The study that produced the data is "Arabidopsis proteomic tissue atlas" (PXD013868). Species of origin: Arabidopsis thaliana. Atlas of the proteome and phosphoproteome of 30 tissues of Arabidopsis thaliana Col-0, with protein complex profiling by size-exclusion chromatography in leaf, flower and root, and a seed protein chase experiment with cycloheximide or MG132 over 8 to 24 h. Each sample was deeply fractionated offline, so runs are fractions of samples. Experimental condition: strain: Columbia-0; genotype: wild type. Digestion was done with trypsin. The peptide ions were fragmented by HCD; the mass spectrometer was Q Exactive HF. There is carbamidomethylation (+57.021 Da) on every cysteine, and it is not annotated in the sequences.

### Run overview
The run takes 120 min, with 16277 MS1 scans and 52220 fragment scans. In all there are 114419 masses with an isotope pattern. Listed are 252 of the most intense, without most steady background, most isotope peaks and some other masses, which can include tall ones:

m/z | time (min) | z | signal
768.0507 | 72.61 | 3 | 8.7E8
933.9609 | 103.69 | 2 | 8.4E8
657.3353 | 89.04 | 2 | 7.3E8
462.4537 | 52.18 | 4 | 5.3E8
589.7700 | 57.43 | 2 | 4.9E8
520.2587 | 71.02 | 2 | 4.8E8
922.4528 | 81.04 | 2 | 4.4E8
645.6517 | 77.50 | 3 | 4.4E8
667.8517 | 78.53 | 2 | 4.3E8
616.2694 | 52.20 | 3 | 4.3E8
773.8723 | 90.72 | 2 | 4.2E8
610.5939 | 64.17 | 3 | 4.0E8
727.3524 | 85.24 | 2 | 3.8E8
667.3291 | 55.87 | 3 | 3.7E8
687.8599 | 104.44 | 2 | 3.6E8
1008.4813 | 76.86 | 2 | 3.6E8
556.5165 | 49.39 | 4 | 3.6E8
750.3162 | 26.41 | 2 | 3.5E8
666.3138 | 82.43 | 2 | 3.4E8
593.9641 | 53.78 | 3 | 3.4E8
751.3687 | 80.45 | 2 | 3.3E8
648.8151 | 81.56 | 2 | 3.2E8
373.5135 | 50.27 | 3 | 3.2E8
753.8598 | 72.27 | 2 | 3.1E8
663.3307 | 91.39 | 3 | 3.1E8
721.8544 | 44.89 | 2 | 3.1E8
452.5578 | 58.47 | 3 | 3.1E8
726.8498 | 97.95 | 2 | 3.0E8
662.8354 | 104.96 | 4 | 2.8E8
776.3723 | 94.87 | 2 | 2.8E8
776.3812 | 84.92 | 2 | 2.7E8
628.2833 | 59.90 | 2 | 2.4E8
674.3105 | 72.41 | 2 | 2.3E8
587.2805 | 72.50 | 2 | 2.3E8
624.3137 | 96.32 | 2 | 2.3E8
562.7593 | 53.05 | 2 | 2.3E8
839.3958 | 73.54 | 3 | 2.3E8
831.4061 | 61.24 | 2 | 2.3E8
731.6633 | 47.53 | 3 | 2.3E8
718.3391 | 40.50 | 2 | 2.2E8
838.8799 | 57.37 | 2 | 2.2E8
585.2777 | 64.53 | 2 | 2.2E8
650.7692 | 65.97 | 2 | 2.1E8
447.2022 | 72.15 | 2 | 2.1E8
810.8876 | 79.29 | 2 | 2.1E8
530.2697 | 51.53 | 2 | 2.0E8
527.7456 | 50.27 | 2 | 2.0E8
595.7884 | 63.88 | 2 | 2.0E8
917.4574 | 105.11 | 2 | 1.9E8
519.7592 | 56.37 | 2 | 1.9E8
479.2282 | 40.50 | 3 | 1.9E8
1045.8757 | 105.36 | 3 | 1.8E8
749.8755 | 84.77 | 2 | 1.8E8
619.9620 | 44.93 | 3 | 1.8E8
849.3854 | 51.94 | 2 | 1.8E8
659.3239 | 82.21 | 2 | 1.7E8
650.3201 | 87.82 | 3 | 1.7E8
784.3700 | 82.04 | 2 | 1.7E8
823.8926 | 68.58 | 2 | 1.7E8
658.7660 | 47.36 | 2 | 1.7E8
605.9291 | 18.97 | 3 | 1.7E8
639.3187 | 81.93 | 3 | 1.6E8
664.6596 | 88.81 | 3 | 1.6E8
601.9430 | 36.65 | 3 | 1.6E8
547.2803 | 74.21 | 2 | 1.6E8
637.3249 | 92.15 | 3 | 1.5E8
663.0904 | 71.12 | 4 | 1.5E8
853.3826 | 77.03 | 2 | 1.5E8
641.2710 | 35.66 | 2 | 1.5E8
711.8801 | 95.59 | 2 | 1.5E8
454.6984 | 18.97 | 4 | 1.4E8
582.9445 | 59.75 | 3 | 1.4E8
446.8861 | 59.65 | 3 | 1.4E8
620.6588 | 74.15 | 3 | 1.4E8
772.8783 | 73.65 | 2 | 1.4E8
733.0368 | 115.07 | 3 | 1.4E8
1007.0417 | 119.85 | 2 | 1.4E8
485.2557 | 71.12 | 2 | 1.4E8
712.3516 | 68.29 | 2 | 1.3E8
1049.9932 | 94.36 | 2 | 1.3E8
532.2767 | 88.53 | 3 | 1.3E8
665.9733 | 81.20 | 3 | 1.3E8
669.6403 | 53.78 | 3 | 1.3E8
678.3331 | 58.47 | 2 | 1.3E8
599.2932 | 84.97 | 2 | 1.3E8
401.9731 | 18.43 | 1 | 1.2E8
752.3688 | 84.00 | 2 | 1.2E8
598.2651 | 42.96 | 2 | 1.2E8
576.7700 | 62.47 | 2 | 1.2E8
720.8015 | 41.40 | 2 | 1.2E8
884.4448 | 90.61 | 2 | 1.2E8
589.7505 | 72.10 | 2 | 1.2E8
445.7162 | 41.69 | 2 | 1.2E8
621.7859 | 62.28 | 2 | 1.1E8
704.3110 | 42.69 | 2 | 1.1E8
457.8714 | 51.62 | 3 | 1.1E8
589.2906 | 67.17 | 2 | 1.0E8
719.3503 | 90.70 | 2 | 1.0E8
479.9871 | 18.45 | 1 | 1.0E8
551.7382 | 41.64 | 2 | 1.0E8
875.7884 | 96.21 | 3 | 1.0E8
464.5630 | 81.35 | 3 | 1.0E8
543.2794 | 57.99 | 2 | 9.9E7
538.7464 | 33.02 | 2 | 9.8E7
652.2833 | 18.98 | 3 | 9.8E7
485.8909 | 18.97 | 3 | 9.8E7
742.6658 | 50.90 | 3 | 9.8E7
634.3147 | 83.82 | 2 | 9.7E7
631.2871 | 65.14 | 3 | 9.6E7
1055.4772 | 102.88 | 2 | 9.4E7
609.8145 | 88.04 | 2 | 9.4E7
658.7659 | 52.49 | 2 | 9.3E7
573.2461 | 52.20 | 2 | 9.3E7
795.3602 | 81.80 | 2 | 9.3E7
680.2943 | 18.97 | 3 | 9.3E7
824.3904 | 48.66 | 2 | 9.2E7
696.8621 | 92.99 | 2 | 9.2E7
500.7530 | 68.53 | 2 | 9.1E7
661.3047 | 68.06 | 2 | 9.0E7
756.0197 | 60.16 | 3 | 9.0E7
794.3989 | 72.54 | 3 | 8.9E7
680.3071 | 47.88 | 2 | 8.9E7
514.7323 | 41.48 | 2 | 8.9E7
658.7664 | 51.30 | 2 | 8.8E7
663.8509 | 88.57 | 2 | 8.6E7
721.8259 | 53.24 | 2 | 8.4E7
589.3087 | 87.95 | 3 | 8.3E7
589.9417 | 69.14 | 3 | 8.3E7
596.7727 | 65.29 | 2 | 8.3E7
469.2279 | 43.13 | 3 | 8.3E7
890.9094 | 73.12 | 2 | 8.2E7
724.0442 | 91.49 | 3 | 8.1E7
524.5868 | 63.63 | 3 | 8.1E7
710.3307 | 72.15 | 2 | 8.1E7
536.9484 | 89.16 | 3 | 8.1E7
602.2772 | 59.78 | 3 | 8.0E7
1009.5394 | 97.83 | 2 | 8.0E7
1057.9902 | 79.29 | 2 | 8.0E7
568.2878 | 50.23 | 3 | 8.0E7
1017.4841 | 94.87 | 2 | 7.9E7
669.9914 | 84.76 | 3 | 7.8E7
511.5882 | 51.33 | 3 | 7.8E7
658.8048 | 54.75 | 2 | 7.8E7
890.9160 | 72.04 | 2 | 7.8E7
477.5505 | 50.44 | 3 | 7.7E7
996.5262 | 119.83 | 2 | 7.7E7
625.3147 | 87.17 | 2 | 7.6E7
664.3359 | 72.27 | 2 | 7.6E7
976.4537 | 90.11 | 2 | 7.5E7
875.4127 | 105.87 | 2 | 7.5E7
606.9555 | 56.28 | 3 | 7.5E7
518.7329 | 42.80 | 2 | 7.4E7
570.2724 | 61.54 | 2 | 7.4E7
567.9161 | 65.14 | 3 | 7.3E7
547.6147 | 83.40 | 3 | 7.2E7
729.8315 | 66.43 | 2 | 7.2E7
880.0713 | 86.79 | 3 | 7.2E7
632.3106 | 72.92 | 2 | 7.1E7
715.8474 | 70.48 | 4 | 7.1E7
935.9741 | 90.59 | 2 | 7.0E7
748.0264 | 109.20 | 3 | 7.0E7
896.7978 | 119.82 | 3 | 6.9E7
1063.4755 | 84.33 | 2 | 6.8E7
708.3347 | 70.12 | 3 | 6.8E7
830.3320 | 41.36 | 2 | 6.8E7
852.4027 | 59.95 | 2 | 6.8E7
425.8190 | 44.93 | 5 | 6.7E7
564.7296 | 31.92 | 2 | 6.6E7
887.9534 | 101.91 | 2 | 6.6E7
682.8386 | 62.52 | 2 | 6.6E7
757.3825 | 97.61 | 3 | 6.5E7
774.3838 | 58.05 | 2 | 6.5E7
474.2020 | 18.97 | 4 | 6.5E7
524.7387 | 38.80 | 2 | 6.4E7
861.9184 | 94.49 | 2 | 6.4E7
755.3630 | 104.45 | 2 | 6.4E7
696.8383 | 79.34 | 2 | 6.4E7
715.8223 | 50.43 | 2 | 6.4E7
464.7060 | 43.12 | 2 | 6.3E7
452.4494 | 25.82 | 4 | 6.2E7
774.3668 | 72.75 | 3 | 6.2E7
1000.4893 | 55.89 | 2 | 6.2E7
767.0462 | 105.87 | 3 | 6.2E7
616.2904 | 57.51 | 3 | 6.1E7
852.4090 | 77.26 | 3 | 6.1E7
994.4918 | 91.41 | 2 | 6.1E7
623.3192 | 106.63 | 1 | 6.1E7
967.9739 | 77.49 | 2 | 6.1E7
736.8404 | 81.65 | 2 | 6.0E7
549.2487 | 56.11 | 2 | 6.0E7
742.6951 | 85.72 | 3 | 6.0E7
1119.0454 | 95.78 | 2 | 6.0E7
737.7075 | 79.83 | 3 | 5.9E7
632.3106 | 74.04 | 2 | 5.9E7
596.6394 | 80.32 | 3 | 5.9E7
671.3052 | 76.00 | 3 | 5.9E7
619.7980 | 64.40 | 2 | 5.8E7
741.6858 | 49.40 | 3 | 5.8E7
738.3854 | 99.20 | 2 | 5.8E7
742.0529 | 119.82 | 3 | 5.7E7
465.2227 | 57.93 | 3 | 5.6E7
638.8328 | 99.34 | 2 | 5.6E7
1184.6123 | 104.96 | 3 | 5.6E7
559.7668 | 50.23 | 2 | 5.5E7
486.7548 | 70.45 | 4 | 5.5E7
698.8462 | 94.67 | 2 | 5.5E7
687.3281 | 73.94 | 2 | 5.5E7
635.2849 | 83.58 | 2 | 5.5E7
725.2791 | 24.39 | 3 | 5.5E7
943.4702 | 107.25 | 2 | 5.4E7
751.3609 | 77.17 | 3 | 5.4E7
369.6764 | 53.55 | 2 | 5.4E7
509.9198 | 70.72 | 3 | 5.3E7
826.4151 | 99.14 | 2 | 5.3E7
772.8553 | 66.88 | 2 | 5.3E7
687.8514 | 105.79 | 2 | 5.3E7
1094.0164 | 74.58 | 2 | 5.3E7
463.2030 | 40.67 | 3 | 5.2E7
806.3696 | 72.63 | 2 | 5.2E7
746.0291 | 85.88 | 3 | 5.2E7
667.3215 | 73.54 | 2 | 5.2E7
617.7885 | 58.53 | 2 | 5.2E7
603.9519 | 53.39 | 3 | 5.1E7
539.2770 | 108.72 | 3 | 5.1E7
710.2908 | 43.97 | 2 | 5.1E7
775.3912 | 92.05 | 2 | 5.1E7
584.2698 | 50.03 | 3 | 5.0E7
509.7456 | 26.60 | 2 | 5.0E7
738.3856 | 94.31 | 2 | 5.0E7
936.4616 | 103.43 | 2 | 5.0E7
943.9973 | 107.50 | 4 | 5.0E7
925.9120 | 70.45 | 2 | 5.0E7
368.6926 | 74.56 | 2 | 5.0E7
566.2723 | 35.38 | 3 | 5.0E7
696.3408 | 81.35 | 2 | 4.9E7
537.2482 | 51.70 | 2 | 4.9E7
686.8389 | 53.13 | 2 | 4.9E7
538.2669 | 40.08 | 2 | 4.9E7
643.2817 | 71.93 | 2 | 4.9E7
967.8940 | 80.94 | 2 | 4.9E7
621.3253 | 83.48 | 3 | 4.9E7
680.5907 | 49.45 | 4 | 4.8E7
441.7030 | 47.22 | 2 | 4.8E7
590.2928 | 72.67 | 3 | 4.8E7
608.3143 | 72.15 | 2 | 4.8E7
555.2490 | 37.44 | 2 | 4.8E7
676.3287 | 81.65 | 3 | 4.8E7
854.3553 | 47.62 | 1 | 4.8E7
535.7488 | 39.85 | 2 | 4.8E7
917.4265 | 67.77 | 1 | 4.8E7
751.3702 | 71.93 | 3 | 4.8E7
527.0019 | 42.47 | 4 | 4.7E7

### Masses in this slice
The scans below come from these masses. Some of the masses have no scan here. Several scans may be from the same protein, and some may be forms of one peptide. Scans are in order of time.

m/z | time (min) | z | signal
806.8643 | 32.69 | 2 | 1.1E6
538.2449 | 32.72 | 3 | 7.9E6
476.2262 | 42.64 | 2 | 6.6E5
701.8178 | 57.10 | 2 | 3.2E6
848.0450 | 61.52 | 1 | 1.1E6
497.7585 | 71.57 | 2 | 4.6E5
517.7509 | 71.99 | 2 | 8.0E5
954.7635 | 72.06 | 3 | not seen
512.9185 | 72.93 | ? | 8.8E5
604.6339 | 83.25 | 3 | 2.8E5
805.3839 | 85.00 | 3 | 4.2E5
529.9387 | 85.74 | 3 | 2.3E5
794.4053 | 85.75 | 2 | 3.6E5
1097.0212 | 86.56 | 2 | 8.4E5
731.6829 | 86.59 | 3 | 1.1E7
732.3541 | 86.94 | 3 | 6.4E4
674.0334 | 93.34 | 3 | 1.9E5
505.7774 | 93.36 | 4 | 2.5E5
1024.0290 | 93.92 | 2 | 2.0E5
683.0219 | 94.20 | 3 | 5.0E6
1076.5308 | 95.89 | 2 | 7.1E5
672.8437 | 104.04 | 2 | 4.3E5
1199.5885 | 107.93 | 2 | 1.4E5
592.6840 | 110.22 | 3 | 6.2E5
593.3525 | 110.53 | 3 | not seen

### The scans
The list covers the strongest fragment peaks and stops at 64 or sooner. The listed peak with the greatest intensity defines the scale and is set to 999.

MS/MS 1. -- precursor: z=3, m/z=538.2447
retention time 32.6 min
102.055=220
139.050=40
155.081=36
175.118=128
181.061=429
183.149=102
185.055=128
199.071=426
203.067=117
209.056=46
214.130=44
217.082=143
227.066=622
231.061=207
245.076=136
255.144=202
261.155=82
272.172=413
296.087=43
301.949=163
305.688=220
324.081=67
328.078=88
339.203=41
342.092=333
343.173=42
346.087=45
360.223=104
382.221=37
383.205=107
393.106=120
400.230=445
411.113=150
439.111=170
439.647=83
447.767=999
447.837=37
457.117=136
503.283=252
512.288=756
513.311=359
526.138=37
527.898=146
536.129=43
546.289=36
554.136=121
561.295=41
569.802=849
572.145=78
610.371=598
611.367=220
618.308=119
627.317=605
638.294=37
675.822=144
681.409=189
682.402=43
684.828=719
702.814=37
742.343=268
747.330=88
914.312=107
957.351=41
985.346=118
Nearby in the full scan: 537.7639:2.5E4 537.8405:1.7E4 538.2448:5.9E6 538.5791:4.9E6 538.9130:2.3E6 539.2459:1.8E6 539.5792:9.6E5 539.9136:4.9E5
Top hit: EDDDDEGRAPIQPR
Conf.: 99%
Protein: Probable arabinosyltransferase ARAD1 (ARAD1, Q6DBG8)
Marked peaks:
mz,ion
102.055,a1
175.118,y1
203.067,int DD-CO
214.130,int GR
217.082,a2
227.066,b2-H2O
231.061,int DD
245.076,b2
255.144,y2-NH3
272.172,y2
305.688,y5++
339.203,int PIQ
342.092,b3-H2O
343.173,int EGR
346.087,int DDD
382.221,y3-H2O
383.205,y3-NH3
400.230,y3
447.767,y8++
457.117,b4-H2O
503.283,y9-H2O++
512.288,y9++
513.311,y4
569.802,y10++
572.145,b5-H2O
610.371,y5
618.308,y11-H2O++
627.317,y11++
675.822,y12-H2O++
681.409,y6
684.828,y12++
742.343,y13++
914.312,b8-H2O
985.346,b9-H2O

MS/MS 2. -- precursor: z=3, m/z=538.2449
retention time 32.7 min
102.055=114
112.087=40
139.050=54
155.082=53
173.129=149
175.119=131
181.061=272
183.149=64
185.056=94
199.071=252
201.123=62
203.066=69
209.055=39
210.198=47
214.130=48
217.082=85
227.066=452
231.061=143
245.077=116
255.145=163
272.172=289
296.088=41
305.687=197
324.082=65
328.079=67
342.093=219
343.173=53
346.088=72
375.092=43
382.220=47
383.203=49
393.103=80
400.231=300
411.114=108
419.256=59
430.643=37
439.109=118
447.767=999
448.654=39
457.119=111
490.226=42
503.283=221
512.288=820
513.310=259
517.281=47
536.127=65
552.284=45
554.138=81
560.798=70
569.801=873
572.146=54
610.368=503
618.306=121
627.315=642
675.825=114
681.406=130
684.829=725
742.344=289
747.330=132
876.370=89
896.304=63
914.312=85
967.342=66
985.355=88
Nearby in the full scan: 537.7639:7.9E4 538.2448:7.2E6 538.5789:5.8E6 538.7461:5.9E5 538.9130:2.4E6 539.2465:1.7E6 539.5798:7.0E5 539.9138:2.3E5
The same precursor as scan 1 and at about the same time. Recurring here: scan 1's y5++, y6, y8++, y9++, y10++, y11++, y12++ and y13++.
Top hit: EDDDDEGRAPIQPR
Conf.: 99%
Protein: Probable arabinosyltransferase ARAD1 (ARAD1, Q6DBG8)
Marked peaks:
mz,ion
102.055,a1
112.087,imm R-NH3
175.119,y1
203.066,int DD-CO
214.130,int GR
217.082,a2
227.066,b2-H2O
231.061,int DD
245.077,b2
255.145,y2-NH3
272.172,y2
305.687,y5++
342.093,b3-H2O
343.173,int EGR
346.088,int DDD
382.220,y3-H2O
383.203,y3-NH3
400.231,y3
419.256,y7++
447.767,y8++
457.119,b4-H2O
503.283,y9-H2O++
512.288,y9++
513.310,y4
560.798,y10-H2O++
569.801,y10++
572.146,b5-H2O
610.368,y5
618.306,y11-H2O++
627.315,y11++
675.825,y12-H2O++
681.406,y6
684.829,y12++
742.344,y13++
914.312,b8-H2O
985.355,b9-H2O

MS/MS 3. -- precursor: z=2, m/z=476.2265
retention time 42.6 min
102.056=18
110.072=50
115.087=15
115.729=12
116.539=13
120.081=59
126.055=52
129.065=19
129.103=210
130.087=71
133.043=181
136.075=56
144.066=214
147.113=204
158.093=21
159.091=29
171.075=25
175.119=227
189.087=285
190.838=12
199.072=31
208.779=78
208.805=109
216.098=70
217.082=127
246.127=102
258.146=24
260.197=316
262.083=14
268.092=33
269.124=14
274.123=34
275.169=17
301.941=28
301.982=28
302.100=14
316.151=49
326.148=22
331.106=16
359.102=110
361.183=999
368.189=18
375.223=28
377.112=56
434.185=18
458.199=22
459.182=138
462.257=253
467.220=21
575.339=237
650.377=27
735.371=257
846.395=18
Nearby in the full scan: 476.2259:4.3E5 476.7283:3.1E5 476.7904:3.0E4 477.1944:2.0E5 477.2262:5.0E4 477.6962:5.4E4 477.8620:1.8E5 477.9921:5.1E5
Top hit: DTCISDIK
Conf.: 99%
Protein: Defensin-like protein 226 (SCRL2, P82621)
Marked peaks:
mz,ion
129.103,y1-H2O
130.087,y1-NH3
133.043,imm C(cam)
147.113,y1
189.087,a2
199.072,b2-H2O
217.082,b2
260.197,y2
316.151,int ISD
359.102,b3-H2O
368.189,y6++
375.223,y3
377.112,b3
462.257,y4
467.220,prec-H2O++
575.339,y5
735.371,y6

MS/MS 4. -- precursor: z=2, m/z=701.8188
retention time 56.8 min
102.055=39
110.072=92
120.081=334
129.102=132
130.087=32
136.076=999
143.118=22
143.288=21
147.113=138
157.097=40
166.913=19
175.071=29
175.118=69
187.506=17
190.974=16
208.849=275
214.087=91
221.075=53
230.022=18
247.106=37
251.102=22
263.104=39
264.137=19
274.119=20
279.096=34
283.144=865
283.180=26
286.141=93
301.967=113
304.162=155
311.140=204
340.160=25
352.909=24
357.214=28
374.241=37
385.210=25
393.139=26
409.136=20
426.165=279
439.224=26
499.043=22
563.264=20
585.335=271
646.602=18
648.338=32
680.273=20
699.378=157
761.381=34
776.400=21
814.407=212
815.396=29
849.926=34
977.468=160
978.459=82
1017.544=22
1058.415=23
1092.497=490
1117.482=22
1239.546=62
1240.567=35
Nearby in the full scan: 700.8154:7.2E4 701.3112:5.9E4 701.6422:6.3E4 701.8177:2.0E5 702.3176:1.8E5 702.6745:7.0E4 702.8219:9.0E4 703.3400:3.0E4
Top hit: YFDYDNPNGAVK
Conf.: 99%
Protein: Probable arabinosyltransferase ARAD1 (ARAD1, Q6DBG8)
Marked peaks:
mz,ion
120.081,imm F
129.102,y1-H2O
130.087,y1-NH3
136.076,imm Y
147.113,y1
251.102,int DY-CO
263.104,int FD
279.096,int DY
283.144,a2
311.140,b2
340.160,int PNGA
357.214,y4-NH3
374.241,y4
393.139,int YDN
426.165,b3
585.335,y6
699.378,y7
814.407,y8
977.468,y9
1092.497,y10

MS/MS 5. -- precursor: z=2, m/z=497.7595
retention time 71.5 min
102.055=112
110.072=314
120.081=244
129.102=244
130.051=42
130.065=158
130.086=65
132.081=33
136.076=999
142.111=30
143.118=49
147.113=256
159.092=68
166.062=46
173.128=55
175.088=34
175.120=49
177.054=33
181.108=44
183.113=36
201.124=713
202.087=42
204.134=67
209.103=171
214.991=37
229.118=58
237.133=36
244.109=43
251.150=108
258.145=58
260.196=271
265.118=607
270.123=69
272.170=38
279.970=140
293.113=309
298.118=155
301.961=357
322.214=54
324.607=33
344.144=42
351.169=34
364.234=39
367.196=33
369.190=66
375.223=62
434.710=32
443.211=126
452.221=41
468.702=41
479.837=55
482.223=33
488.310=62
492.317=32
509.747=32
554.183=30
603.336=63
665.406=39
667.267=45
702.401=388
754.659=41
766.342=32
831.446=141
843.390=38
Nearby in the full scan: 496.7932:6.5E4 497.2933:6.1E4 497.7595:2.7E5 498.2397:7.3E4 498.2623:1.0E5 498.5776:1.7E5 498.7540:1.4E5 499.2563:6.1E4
Top hit: YEVDLDLK
Conf.: 99%
Protein: Pollen-specific leucine-rich repeat extensin-like protein 1 (PEX1, Q9LJ64)
Marked peaks:
mz,ion
102.055,imm E
129.102,y1-H2O
130.086,y1-NH3
136.076,imm Y
147.113,y1
201.124,int EV-CO
229.118,int EV
260.196,y2
265.118,a2
293.113,b2
344.144,int EVD
375.223,y3
443.211,int VDLD
488.310,y4
603.336,y5
702.401,y6
831.446,y7

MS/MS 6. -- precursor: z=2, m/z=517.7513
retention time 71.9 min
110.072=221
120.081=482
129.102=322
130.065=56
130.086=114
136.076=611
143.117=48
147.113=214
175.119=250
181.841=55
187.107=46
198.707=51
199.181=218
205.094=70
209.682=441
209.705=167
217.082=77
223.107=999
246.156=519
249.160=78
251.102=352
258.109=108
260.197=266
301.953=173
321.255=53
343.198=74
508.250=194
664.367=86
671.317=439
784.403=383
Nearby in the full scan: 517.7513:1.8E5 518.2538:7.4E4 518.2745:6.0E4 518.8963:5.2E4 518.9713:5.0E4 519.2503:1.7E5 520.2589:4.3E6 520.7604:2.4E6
Top hit: SYLYFDAR
Conf.: 99%
Protein: GDSL esterase/lipase At1g54020 (At1g54020, Q9C5N8)
Marked peaks:
mz,ion
120.081,imm F
136.076,imm Y
175.119,y1
223.107,a2
246.156,y2
251.102,b2
508.250,y4
671.317,y5
784.403,y6

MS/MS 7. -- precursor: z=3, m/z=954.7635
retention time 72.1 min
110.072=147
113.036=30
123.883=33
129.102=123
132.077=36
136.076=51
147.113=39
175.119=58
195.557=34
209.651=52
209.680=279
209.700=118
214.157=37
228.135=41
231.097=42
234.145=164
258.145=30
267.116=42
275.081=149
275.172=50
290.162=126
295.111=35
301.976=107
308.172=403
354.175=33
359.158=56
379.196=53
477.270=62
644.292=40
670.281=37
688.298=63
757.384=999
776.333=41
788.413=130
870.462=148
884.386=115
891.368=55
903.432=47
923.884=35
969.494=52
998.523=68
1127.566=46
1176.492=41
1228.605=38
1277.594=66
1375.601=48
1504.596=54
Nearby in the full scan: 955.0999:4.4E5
Top hit: NCSTGFHFPQQAEETEQIPVQEER as its M+1 isotope
Conf.: 90%
Protein: hypothetical protein (At4g28260, A0A178V1S9)
Marked peaks:
mz,ion
110.072,imm H
175.119,y1
228.135,int VQ
231.097,int ET
275.081,b2
354.175,int PQQ
359.158,int TEQ
379.196,y6++
688.298,b12++
757.384,y6
870.462,y7
923.884,b16-NH3++
998.523,y8
1127.566,y9
1176.492,b10
1228.605,y10
1375.601,b12

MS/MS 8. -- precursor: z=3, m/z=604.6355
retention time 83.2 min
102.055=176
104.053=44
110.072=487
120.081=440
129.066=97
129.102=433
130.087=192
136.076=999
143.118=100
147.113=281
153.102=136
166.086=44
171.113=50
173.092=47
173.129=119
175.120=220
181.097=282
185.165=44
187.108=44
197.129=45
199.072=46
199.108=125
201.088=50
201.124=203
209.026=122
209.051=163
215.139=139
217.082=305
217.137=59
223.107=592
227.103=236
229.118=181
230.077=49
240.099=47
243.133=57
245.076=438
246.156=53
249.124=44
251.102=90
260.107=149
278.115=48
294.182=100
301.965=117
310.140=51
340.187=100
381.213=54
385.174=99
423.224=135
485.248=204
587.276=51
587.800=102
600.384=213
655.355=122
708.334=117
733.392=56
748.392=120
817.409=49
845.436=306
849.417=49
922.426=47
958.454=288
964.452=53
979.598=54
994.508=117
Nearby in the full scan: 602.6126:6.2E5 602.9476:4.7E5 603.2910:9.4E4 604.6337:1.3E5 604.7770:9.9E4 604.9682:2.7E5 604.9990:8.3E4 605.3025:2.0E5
Top hit: YNDFEGKLPPEIFDK
Conf.: 55%
Competing matches: something unlisted (45%)
Protein: Pollen-specific leucine-rich repeat extensin-like protein 1 (PEX1, Q9LJ64), if the peptide is right
Marked peaks:
mz,ion
102.055,imm E
120.081,imm F
129.102,y1-H2O
130.087,y1-NH3
136.076,imm Y
147.113,y1
260.107,b2-H2O
278.115,b2
340.187,int PEI
423.224,y7++
748.392,y6
845.436,y7

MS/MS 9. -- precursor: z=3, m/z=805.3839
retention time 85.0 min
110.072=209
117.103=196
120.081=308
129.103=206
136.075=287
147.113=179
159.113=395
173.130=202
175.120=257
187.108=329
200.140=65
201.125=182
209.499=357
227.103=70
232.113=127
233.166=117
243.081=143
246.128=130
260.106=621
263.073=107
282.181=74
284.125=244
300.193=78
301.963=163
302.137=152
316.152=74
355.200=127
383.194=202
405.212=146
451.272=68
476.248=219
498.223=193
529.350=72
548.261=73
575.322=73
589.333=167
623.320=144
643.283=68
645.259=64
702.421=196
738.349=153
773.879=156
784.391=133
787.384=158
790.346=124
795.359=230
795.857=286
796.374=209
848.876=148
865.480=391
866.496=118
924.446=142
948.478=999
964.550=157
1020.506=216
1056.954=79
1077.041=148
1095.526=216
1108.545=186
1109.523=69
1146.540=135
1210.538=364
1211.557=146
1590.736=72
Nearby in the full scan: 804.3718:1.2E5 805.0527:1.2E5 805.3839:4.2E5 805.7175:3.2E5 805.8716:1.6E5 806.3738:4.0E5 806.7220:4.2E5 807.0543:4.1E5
Top hit: DRPAFEADDQSAM(+15.99)VYLLATER
Conf.: 90%
Protein: Xyloglucan 6-xylosyltransferase 1 (XXT1, Q9LZJ3)
Marked peaks:
mz,ion
120.081,imm F
136.075,imm Y
175.120,y1
405.212,y3
476.248,y4
589.333,y5
643.283,b12-H2O++
702.421,y6
787.384,b7
865.480,y7
964.550,y8

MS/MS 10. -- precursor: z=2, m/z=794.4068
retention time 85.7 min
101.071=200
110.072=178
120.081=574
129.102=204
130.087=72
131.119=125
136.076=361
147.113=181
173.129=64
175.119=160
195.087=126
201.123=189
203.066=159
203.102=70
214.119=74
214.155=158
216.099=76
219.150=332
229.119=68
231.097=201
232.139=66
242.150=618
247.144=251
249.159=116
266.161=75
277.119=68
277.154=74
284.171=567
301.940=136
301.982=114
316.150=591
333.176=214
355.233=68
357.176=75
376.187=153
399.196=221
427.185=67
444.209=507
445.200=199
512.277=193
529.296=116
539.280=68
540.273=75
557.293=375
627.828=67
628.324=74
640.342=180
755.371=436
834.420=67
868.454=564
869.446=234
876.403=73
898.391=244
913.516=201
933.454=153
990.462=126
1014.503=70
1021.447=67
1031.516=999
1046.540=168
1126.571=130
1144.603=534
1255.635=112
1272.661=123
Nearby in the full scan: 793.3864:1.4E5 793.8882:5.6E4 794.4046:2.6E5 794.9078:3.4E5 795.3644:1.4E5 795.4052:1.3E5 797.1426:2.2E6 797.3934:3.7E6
Top hit: SDIQLYLDQLDHK
Conf.: 99%
Protein: Protein trichome birefringence-like 26 (TBL26, O04621)
Marked peaks:
mz,ion
101.071,imm Q
110.072,imm H
129.102,y1-H2O
130.087,y1-NH3
136.076,imm Y
147.113,y1
201.123,int DI-CO
203.066,b2
214.155,int IQ-CO
229.119,int DI
242.150,int IQ
249.159,int LY-CO
266.161,y2-H2O
277.154,int LY
284.171,y2
316.150,b3
355.233,int IQL
357.176,int DIQ
399.196,y3
427.185,b4-NH3
444.209,b4
512.277,y4
529.296,a5
539.280,b5-H2O
557.293,b5
627.828,y10-H2O++
628.324,y10-NH3++
640.342,y5
755.371,y6
868.454,y7
1031.516,y8
1144.603,y9
1255.635,y10-NH3
1272.661,y10

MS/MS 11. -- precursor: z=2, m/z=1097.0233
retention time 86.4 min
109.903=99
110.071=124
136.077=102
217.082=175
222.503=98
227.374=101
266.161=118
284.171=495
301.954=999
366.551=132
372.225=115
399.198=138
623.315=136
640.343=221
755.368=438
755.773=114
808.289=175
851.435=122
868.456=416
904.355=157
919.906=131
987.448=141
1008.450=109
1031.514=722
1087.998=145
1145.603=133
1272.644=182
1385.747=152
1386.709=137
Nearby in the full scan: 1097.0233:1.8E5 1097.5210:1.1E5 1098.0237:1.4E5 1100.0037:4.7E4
Against scan 10, the neutral mass is about 605.23 Da heavier. Shared peaks include that scan's y2, y3, y5, y6, y7, y8 and y10. Shifted by that mass: that scan's b2 to 808.289 (b8 here).
Top hit: SETSSNSDIQLYLDQLDHK
Conf.: 99%
Protein: Protein trichome birefringence-like 26 (TBL26, O04621)
Marked peaks:
mz,ion
110.071,imm H
136.077,imm Y
217.082,b2
266.161,y2-H2O
284.171,y2
399.198,y3
623.315,y5-NH3
640.343,y5
755.368,y6
808.289,b8
851.435,y14++
868.456,y7
904.355,b9-NH3
1031.514,y8
1087.998,prec-H2O++
1272.644,y10
1385.747,y11

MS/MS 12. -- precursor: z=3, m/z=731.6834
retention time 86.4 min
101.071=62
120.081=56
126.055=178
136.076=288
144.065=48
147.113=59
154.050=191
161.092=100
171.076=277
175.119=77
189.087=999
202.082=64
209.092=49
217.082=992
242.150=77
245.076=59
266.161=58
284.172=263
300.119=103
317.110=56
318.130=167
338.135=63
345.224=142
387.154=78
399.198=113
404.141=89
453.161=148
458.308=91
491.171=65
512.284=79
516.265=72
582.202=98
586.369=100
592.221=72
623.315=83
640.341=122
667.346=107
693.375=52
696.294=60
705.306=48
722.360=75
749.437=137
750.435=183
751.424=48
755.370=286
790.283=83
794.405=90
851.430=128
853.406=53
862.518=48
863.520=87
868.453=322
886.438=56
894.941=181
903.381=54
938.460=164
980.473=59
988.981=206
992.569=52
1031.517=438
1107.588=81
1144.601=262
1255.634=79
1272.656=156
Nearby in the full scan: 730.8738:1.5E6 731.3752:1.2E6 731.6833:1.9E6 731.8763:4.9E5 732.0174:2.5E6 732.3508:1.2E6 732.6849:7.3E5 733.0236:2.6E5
Same neutral mass as scan 11, at another charge and at about the same time. Recurring here: scan 11's y2, y3, y5, y6, y7, y8, y10 and y14++.
Top hit: SETSSNSDIQLYLDQLDHK
Conf.: 99%
Protein: Protein trichome birefringence-like 26 (TBL26, O04621)
Marked peaks:
mz,ion
101.071,imm Q
136.076,imm Y
147.113,y1
189.087,a2
202.082,int SN
217.082,b2
242.150,int IQ
266.161,y2-H2O
284.172,y2
300.119,b3-H2O
317.110,int NSD
318.130,b3
387.154,b4-H2O
399.198,y3
404.141,int SNSD
512.284,y4
516.265,y8++
623.315,y5-NH3
640.341,y5
693.375,y11++
755.370,y6
790.283,b8-H2O
794.405,y13++
851.430,y14++
868.453,y7
894.941,y15++
938.460,y16++
980.473,y17-NH3++
988.981,y17++
1031.517,y8
1144.601,y9
1255.634,y10-NH3
1272.656,y10

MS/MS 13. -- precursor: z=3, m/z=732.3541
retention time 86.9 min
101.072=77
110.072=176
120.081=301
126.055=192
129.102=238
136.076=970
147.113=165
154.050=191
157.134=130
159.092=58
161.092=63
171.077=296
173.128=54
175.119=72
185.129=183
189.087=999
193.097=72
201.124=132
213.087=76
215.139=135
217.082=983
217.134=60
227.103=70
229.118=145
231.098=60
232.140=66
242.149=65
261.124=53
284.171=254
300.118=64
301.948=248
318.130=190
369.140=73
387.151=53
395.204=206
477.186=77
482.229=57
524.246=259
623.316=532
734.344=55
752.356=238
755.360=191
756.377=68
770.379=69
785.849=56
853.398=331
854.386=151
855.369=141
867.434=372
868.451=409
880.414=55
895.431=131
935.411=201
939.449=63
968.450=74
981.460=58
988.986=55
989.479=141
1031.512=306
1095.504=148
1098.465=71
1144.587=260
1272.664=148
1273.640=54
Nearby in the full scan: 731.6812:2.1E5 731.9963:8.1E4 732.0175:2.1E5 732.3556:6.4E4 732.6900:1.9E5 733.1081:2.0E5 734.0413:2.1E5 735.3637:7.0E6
Top hit: SETSSNSDIQLYLDQLDHK as its M+2 isotope
Conf.: 60%
Competing matches: SETSSN(+0.98)SDIQLYLDQLDHK as its M+1 isotope (25%); SETSSNSDIQ(+0.98)LYLDQLDHK as its M+1 isotope (15%)
Deamidation and a 13C precursor both add about 1 Da.
Protein: Protein trichome birefringence-like 26 (TBL26, O04621)
Marked peaks (top candidate):
mz,ion
101.072,imm Q
110.072,imm H
129.102,y1-H2O
136.076,imm Y
147.113,y1
189.087,a2
201.124,int DI-CO
213.087,int ET-H2O
217.082,b2
229.118,int DI
231.098,int ET
242.149,int IQ
284.171,y2
300.118,b3-H2O
318.130,b3
387.151,b4-H2O
623.316,y5-NH3
755.360,y6
868.451,y7
988.986,y17++
989.479,y17++ iso1
1031.512,y8
1144.587,y9
1272.664,y10

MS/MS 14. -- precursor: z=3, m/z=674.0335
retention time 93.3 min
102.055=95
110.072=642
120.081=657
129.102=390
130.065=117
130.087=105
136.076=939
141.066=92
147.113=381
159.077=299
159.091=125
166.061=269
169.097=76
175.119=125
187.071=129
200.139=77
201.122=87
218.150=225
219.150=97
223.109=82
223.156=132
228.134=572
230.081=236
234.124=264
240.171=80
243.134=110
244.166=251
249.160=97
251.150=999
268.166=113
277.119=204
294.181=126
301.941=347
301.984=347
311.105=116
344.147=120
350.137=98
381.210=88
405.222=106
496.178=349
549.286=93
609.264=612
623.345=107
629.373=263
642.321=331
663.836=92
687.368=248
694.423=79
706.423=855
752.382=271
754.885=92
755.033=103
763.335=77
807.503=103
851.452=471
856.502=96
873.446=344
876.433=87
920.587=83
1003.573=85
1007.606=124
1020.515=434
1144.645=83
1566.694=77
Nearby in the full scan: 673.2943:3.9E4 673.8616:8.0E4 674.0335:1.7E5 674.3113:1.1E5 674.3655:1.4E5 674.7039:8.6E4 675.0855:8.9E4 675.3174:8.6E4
Top hit: LHNEDPGIHSLLLSLYAK
Conf.: 99%
Protein: Vacuolar sorting protein 18 (VPS18, F4IDS7)
Marked peaks:
mz,ion
102.055,imm E
110.072,imm H
129.102,y1-H2O
130.087,y1-NH3
136.076,imm Y
147.113,y1
200.139,y2-H2O
201.122,y2-NH3
218.150,y2
223.156,a2
251.150,b2
268.166,int PGI
381.210,y3
405.222,int PGIH
496.178,int HNED
609.264,b5
629.373,y11++
663.836,b12++
694.423,y6
706.423,y13++
754.885,b14-H2O++
763.335,b7
807.503,y7
876.433,b8
920.587,y8
1007.606,y9

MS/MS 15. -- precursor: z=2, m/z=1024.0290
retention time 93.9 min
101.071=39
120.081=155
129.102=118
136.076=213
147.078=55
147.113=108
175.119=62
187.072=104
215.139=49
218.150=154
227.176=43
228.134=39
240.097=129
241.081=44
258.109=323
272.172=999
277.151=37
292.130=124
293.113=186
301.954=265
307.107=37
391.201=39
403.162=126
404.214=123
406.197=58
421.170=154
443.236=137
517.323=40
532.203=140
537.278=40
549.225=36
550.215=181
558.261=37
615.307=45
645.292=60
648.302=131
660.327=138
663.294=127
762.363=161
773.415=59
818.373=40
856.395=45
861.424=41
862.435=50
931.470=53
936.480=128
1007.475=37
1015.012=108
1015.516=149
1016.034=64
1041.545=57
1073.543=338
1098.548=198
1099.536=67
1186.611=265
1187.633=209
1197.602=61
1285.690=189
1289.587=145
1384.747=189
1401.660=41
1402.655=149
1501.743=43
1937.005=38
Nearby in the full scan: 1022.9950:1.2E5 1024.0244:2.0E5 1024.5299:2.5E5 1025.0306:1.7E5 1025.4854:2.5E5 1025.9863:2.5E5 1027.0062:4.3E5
Top hit: EQYEIVVLHYIQQGEAK
Conf.: 99%
Protein: Vacuolar sorting protein 18 (VPS18, F4IDS7)
Marked peaks:
mz,ion
101.071,imm Q
129.102,y1-H2O
136.076,imm Y
147.113,y1
187.072,int GE
218.150,y2
240.097,b2-H2O
241.081,b2-NH3
258.109,b2
292.130,int QY
293.113,int YE
403.162,b3-H2O
404.214,y4
406.197,int YEI
421.170,b3
532.203,b4-H2O
537.278,y9++
550.215,b4
645.292,b5-H2O
660.327,y6
663.294,b5
762.363,b6
773.415,y7
861.424,b7
936.480,y8
1015.012,prec-H2O++
1015.516,prec-NH3++
1073.543,y9
1186.611,y10
1285.690,y11
1384.747,y12

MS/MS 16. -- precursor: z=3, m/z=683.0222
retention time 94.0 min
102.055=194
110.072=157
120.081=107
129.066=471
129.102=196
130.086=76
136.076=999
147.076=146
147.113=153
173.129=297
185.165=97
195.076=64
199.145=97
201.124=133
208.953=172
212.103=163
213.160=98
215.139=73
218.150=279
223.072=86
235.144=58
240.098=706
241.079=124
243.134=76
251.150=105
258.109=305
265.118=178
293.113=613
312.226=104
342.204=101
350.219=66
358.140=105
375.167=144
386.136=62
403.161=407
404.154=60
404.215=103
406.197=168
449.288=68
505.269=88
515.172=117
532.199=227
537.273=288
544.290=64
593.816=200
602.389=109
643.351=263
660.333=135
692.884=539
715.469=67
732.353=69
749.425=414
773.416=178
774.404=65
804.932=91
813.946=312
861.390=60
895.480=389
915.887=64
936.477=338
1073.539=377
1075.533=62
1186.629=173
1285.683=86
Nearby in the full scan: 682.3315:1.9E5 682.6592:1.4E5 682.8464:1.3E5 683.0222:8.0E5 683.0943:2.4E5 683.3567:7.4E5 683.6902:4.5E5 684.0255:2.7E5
The same neutral mass as scan 15, at another charge and at about the same time. The peaks in common include scan 15's y4, y6, y7, y8, y9, y9++, y10 and y11.
Top hit: EQYEIVVLHYIQQGEAK
Conf.: 99%
Protein: Vacuolar sorting protein 18 (VPS18, F4IDS7)
Marked peaks:
mz,ion
102.055,a1
110.072,imm H
129.102,y1-H2O
130.086,y1-NH3
136.076,imm Y
147.113,y1
185.165,int IV-CO
199.145,int VV
201.124,y2-NH3
213.160,int IV
215.139,int EI-CO
218.150,y2
240.098,b2-H2O
241.079,b2-NH3
243.134,int EI
251.150,int LH
258.109,b2
265.118,int YE-CO
293.113,int YE
312.226,int IVV
342.204,int EIV
350.219,int VLH
403.161,b3-H2O
404.215,y4
406.197,int YEI
449.288,int VVLH
505.269,int YEIV
537.273,y9++
593.816,y10++
643.351,y11++
660.333,y6
692.884,y12++
749.425,y13++
773.416,y7
813.946,y14++
895.480,y15++
936.477,y8
1073.539,y9
1186.629,y10
1285.683,y11

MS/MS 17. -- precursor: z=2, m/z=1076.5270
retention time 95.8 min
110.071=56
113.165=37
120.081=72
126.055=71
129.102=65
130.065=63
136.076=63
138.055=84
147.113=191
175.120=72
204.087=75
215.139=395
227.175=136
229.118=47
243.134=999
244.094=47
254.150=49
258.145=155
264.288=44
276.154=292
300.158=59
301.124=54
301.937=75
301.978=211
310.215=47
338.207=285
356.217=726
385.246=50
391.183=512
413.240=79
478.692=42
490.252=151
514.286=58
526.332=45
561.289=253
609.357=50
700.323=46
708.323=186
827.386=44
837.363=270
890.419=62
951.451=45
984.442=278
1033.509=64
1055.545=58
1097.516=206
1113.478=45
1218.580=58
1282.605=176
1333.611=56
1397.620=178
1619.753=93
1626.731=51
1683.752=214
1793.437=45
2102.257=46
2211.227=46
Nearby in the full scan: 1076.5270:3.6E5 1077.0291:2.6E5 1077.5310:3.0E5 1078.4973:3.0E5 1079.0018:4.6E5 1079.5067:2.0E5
Top hit: EIILGTQDGQLFEM(+15.99)AVDEK
Conf.: 99%
Protein: Vacuolar sorting protein 18 (VPS18, F4IDS7)
Marked peaks:
mz,ion
120.081,imm F
129.102,y1-H2O
147.113,y1
215.139,a2
227.175,int II
243.134,b2
244.094,int QD
258.145,y2-H2O
276.154,y2
338.207,b3-H2O
356.217,b3
385.246,int ILGT
391.183,y3
490.252,y4
526.332,b5
561.289,y5
609.357,b6-H2O
708.323,y6
837.363,y7
890.419,y16-NH3++
984.442,y8
1055.545,b10
1097.516,y9
1282.605,y11
1397.620,y12
1619.753,y15-CH4SO
1626.731,y14
1683.752,y15

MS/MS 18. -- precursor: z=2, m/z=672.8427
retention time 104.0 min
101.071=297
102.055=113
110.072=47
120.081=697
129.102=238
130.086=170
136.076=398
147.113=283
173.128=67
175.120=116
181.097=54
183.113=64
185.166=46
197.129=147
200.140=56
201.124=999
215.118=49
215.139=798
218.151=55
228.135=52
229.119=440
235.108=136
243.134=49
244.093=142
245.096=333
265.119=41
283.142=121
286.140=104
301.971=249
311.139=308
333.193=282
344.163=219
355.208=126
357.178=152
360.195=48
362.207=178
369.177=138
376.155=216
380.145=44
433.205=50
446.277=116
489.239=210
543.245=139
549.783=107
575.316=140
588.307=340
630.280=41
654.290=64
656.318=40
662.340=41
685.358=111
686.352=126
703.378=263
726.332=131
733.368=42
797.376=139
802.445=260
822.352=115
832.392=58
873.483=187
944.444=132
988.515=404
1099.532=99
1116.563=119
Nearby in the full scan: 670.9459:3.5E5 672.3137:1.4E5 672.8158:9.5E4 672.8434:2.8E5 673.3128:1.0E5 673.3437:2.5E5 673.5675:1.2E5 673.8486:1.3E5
Top hit: DLQDAVQELWK
Conf.: 99%
Protein: PHD finger family protein (At3g08020, Q0WKW1)
Marked peaks:
mz,ion
101.071,imm Q
102.055,imm E
129.102,y1-H2O
130.086,y1-NH3
147.113,y1
201.124,a2
229.119,b2
286.140,int DAV
333.193,y2
357.178,b3
446.277,y3
543.245,b5
549.783,y9-H2O++
575.316,y4
686.352,y5-NH3
703.378,y5
802.445,y6
873.483,y7
988.515,y8
1116.563,y9

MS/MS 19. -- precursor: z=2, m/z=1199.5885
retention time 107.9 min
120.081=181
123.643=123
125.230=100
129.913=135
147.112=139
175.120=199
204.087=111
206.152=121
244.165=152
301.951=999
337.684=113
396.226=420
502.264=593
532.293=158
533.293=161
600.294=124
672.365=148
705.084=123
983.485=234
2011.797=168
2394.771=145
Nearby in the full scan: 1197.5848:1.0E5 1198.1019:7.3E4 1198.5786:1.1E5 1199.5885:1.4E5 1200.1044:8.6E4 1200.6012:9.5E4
Top hit: no reliable match

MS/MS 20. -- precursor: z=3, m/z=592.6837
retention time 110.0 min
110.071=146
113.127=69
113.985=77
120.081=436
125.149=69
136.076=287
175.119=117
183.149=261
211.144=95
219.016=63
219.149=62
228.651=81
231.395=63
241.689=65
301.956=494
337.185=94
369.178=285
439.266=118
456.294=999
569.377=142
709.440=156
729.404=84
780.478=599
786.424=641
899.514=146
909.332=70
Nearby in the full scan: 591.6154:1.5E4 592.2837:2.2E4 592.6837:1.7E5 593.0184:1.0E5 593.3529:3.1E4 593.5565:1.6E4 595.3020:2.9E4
Top hit: FVVHLLAPLGCLPIAR
Conf.: 99%
Protein: GDSL esterase/lipase At1g54020 (At1g54020, Q9C5N8)
Marked peaks:
mz,ion
110.071,imm H
120.081,imm F
175.119,y1
183.149,int PL-CO
211.144,int PL
219.149,a2
228.651,y4++
439.266,b8++
456.294,y4
569.377,y5
709.440,b6
729.404,y6
780.478,b7
786.424,y7
899.514,y8

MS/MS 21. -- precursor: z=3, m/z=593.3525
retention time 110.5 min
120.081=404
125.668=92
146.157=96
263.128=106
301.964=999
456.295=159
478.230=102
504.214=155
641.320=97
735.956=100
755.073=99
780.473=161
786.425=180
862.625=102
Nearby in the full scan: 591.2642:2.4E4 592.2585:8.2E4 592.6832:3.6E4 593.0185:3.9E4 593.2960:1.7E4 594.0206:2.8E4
Top hit: FVVHLLAPLGCLPIAR as its M+2 isotope
Conf.: 60%
Competing matches: something unlisted (40%)
Protein: GDSL esterase/lipase At1g54020 (At1g54020, Q9C5N8), if the peptide is right
Marked peaks:
mz,ion
120.081,imm F
456.295,y4
780.473,b7
786.425,y7

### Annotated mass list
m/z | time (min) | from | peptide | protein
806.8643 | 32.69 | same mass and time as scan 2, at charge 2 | EDDDDEGRAPIQPR | ARAD1
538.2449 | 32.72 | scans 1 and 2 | EDDDDEGRAPIQPR | ARAD1
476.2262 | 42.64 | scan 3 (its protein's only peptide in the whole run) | DTCISDIK | SCRL2 (rests on one peptide)
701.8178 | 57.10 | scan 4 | YFDYDNPNGAVK | ARAD1
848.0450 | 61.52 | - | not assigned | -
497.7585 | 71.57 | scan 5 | YEVDLDLK | PEX1
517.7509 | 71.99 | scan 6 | SYLYFDAR | At1g54020
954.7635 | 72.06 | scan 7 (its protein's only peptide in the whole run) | NCSTGFHFPQQAEETEQIPVQEER as its M+1 isotope | hypothetical protein (A0A178V1S9) (rests on one peptide)
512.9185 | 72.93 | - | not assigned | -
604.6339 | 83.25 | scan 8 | YNDFEGKLPPEIFDK (uncertain) | PEX1, if the peptide is right
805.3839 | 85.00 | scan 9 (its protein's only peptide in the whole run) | DRPAFEADDQSAM(+15.99)VYLLATER | XXT1 (rests on one peptide)
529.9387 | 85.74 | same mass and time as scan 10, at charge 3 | SDIQLYLDQLDHK | TBL26
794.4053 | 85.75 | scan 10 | SDIQLYLDQLDHK | TBL26
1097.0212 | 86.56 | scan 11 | SETSSNSDIQLYLDQLDHK | TBL26
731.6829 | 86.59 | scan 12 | SETSSNSDIQLYLDQLDHK | TBL26
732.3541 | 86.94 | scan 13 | SETSSNSDIQLYLDQLDHK as its M+2 isotope (uncertain) | TBL26
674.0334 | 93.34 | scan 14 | LHNEDPGIHSLLLSLYAK | VPS18
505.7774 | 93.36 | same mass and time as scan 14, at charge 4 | LHNEDPGIHSLLLSLYAK | VPS18
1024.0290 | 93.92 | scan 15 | EQYEIVVLHYIQQGEAK | VPS18
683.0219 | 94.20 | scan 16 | EQYEIVVLHYIQQGEAK | VPS18
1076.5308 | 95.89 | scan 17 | EIILGTQDGQLFEM(+15.99)AVDEK | VPS18
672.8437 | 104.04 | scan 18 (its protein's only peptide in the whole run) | DLQDAVQELWK | PHD finger family protein (Q0WKW1) (rests on one peptide)
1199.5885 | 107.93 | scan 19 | not assigned | -
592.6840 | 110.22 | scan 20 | FVVHLLAPLGCLPIAR | At1g54020
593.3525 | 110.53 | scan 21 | FVVHLLAPLGCLPIAR as its M+2 isotope (uncertain) | At1g54020, if the peptide is right

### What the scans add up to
- Scans 1, 2 and 4: 2 peptides of Probable arabinosyltransferase ARAD1 (ARAD1, Q6DBG8). These scans cover residues 46-59 and 389-400 of its 447 residues.
- Scans 6 and 20: 2 peptides of GDSL esterase/lipase At1g54020 (At1g54020, Q9C5N8). These scans cover residues 200-215 and 309-316 of its 372 residues. Scan 21 may belong here too.
- Scans 10, 11, 12 and 13: 2 peptides of Protein trichome birefringence-like 26 (TBL26, O04621). These scans cover residues 219-237 of its 442 residues.
- Scans 14, 15, 16 and 17: 3 peptides of Vacuolar sorting protein 18 (VPS18, F4IDS7). These scans cover residues 130-148, 535-551 and 628-645 of its 988 residues.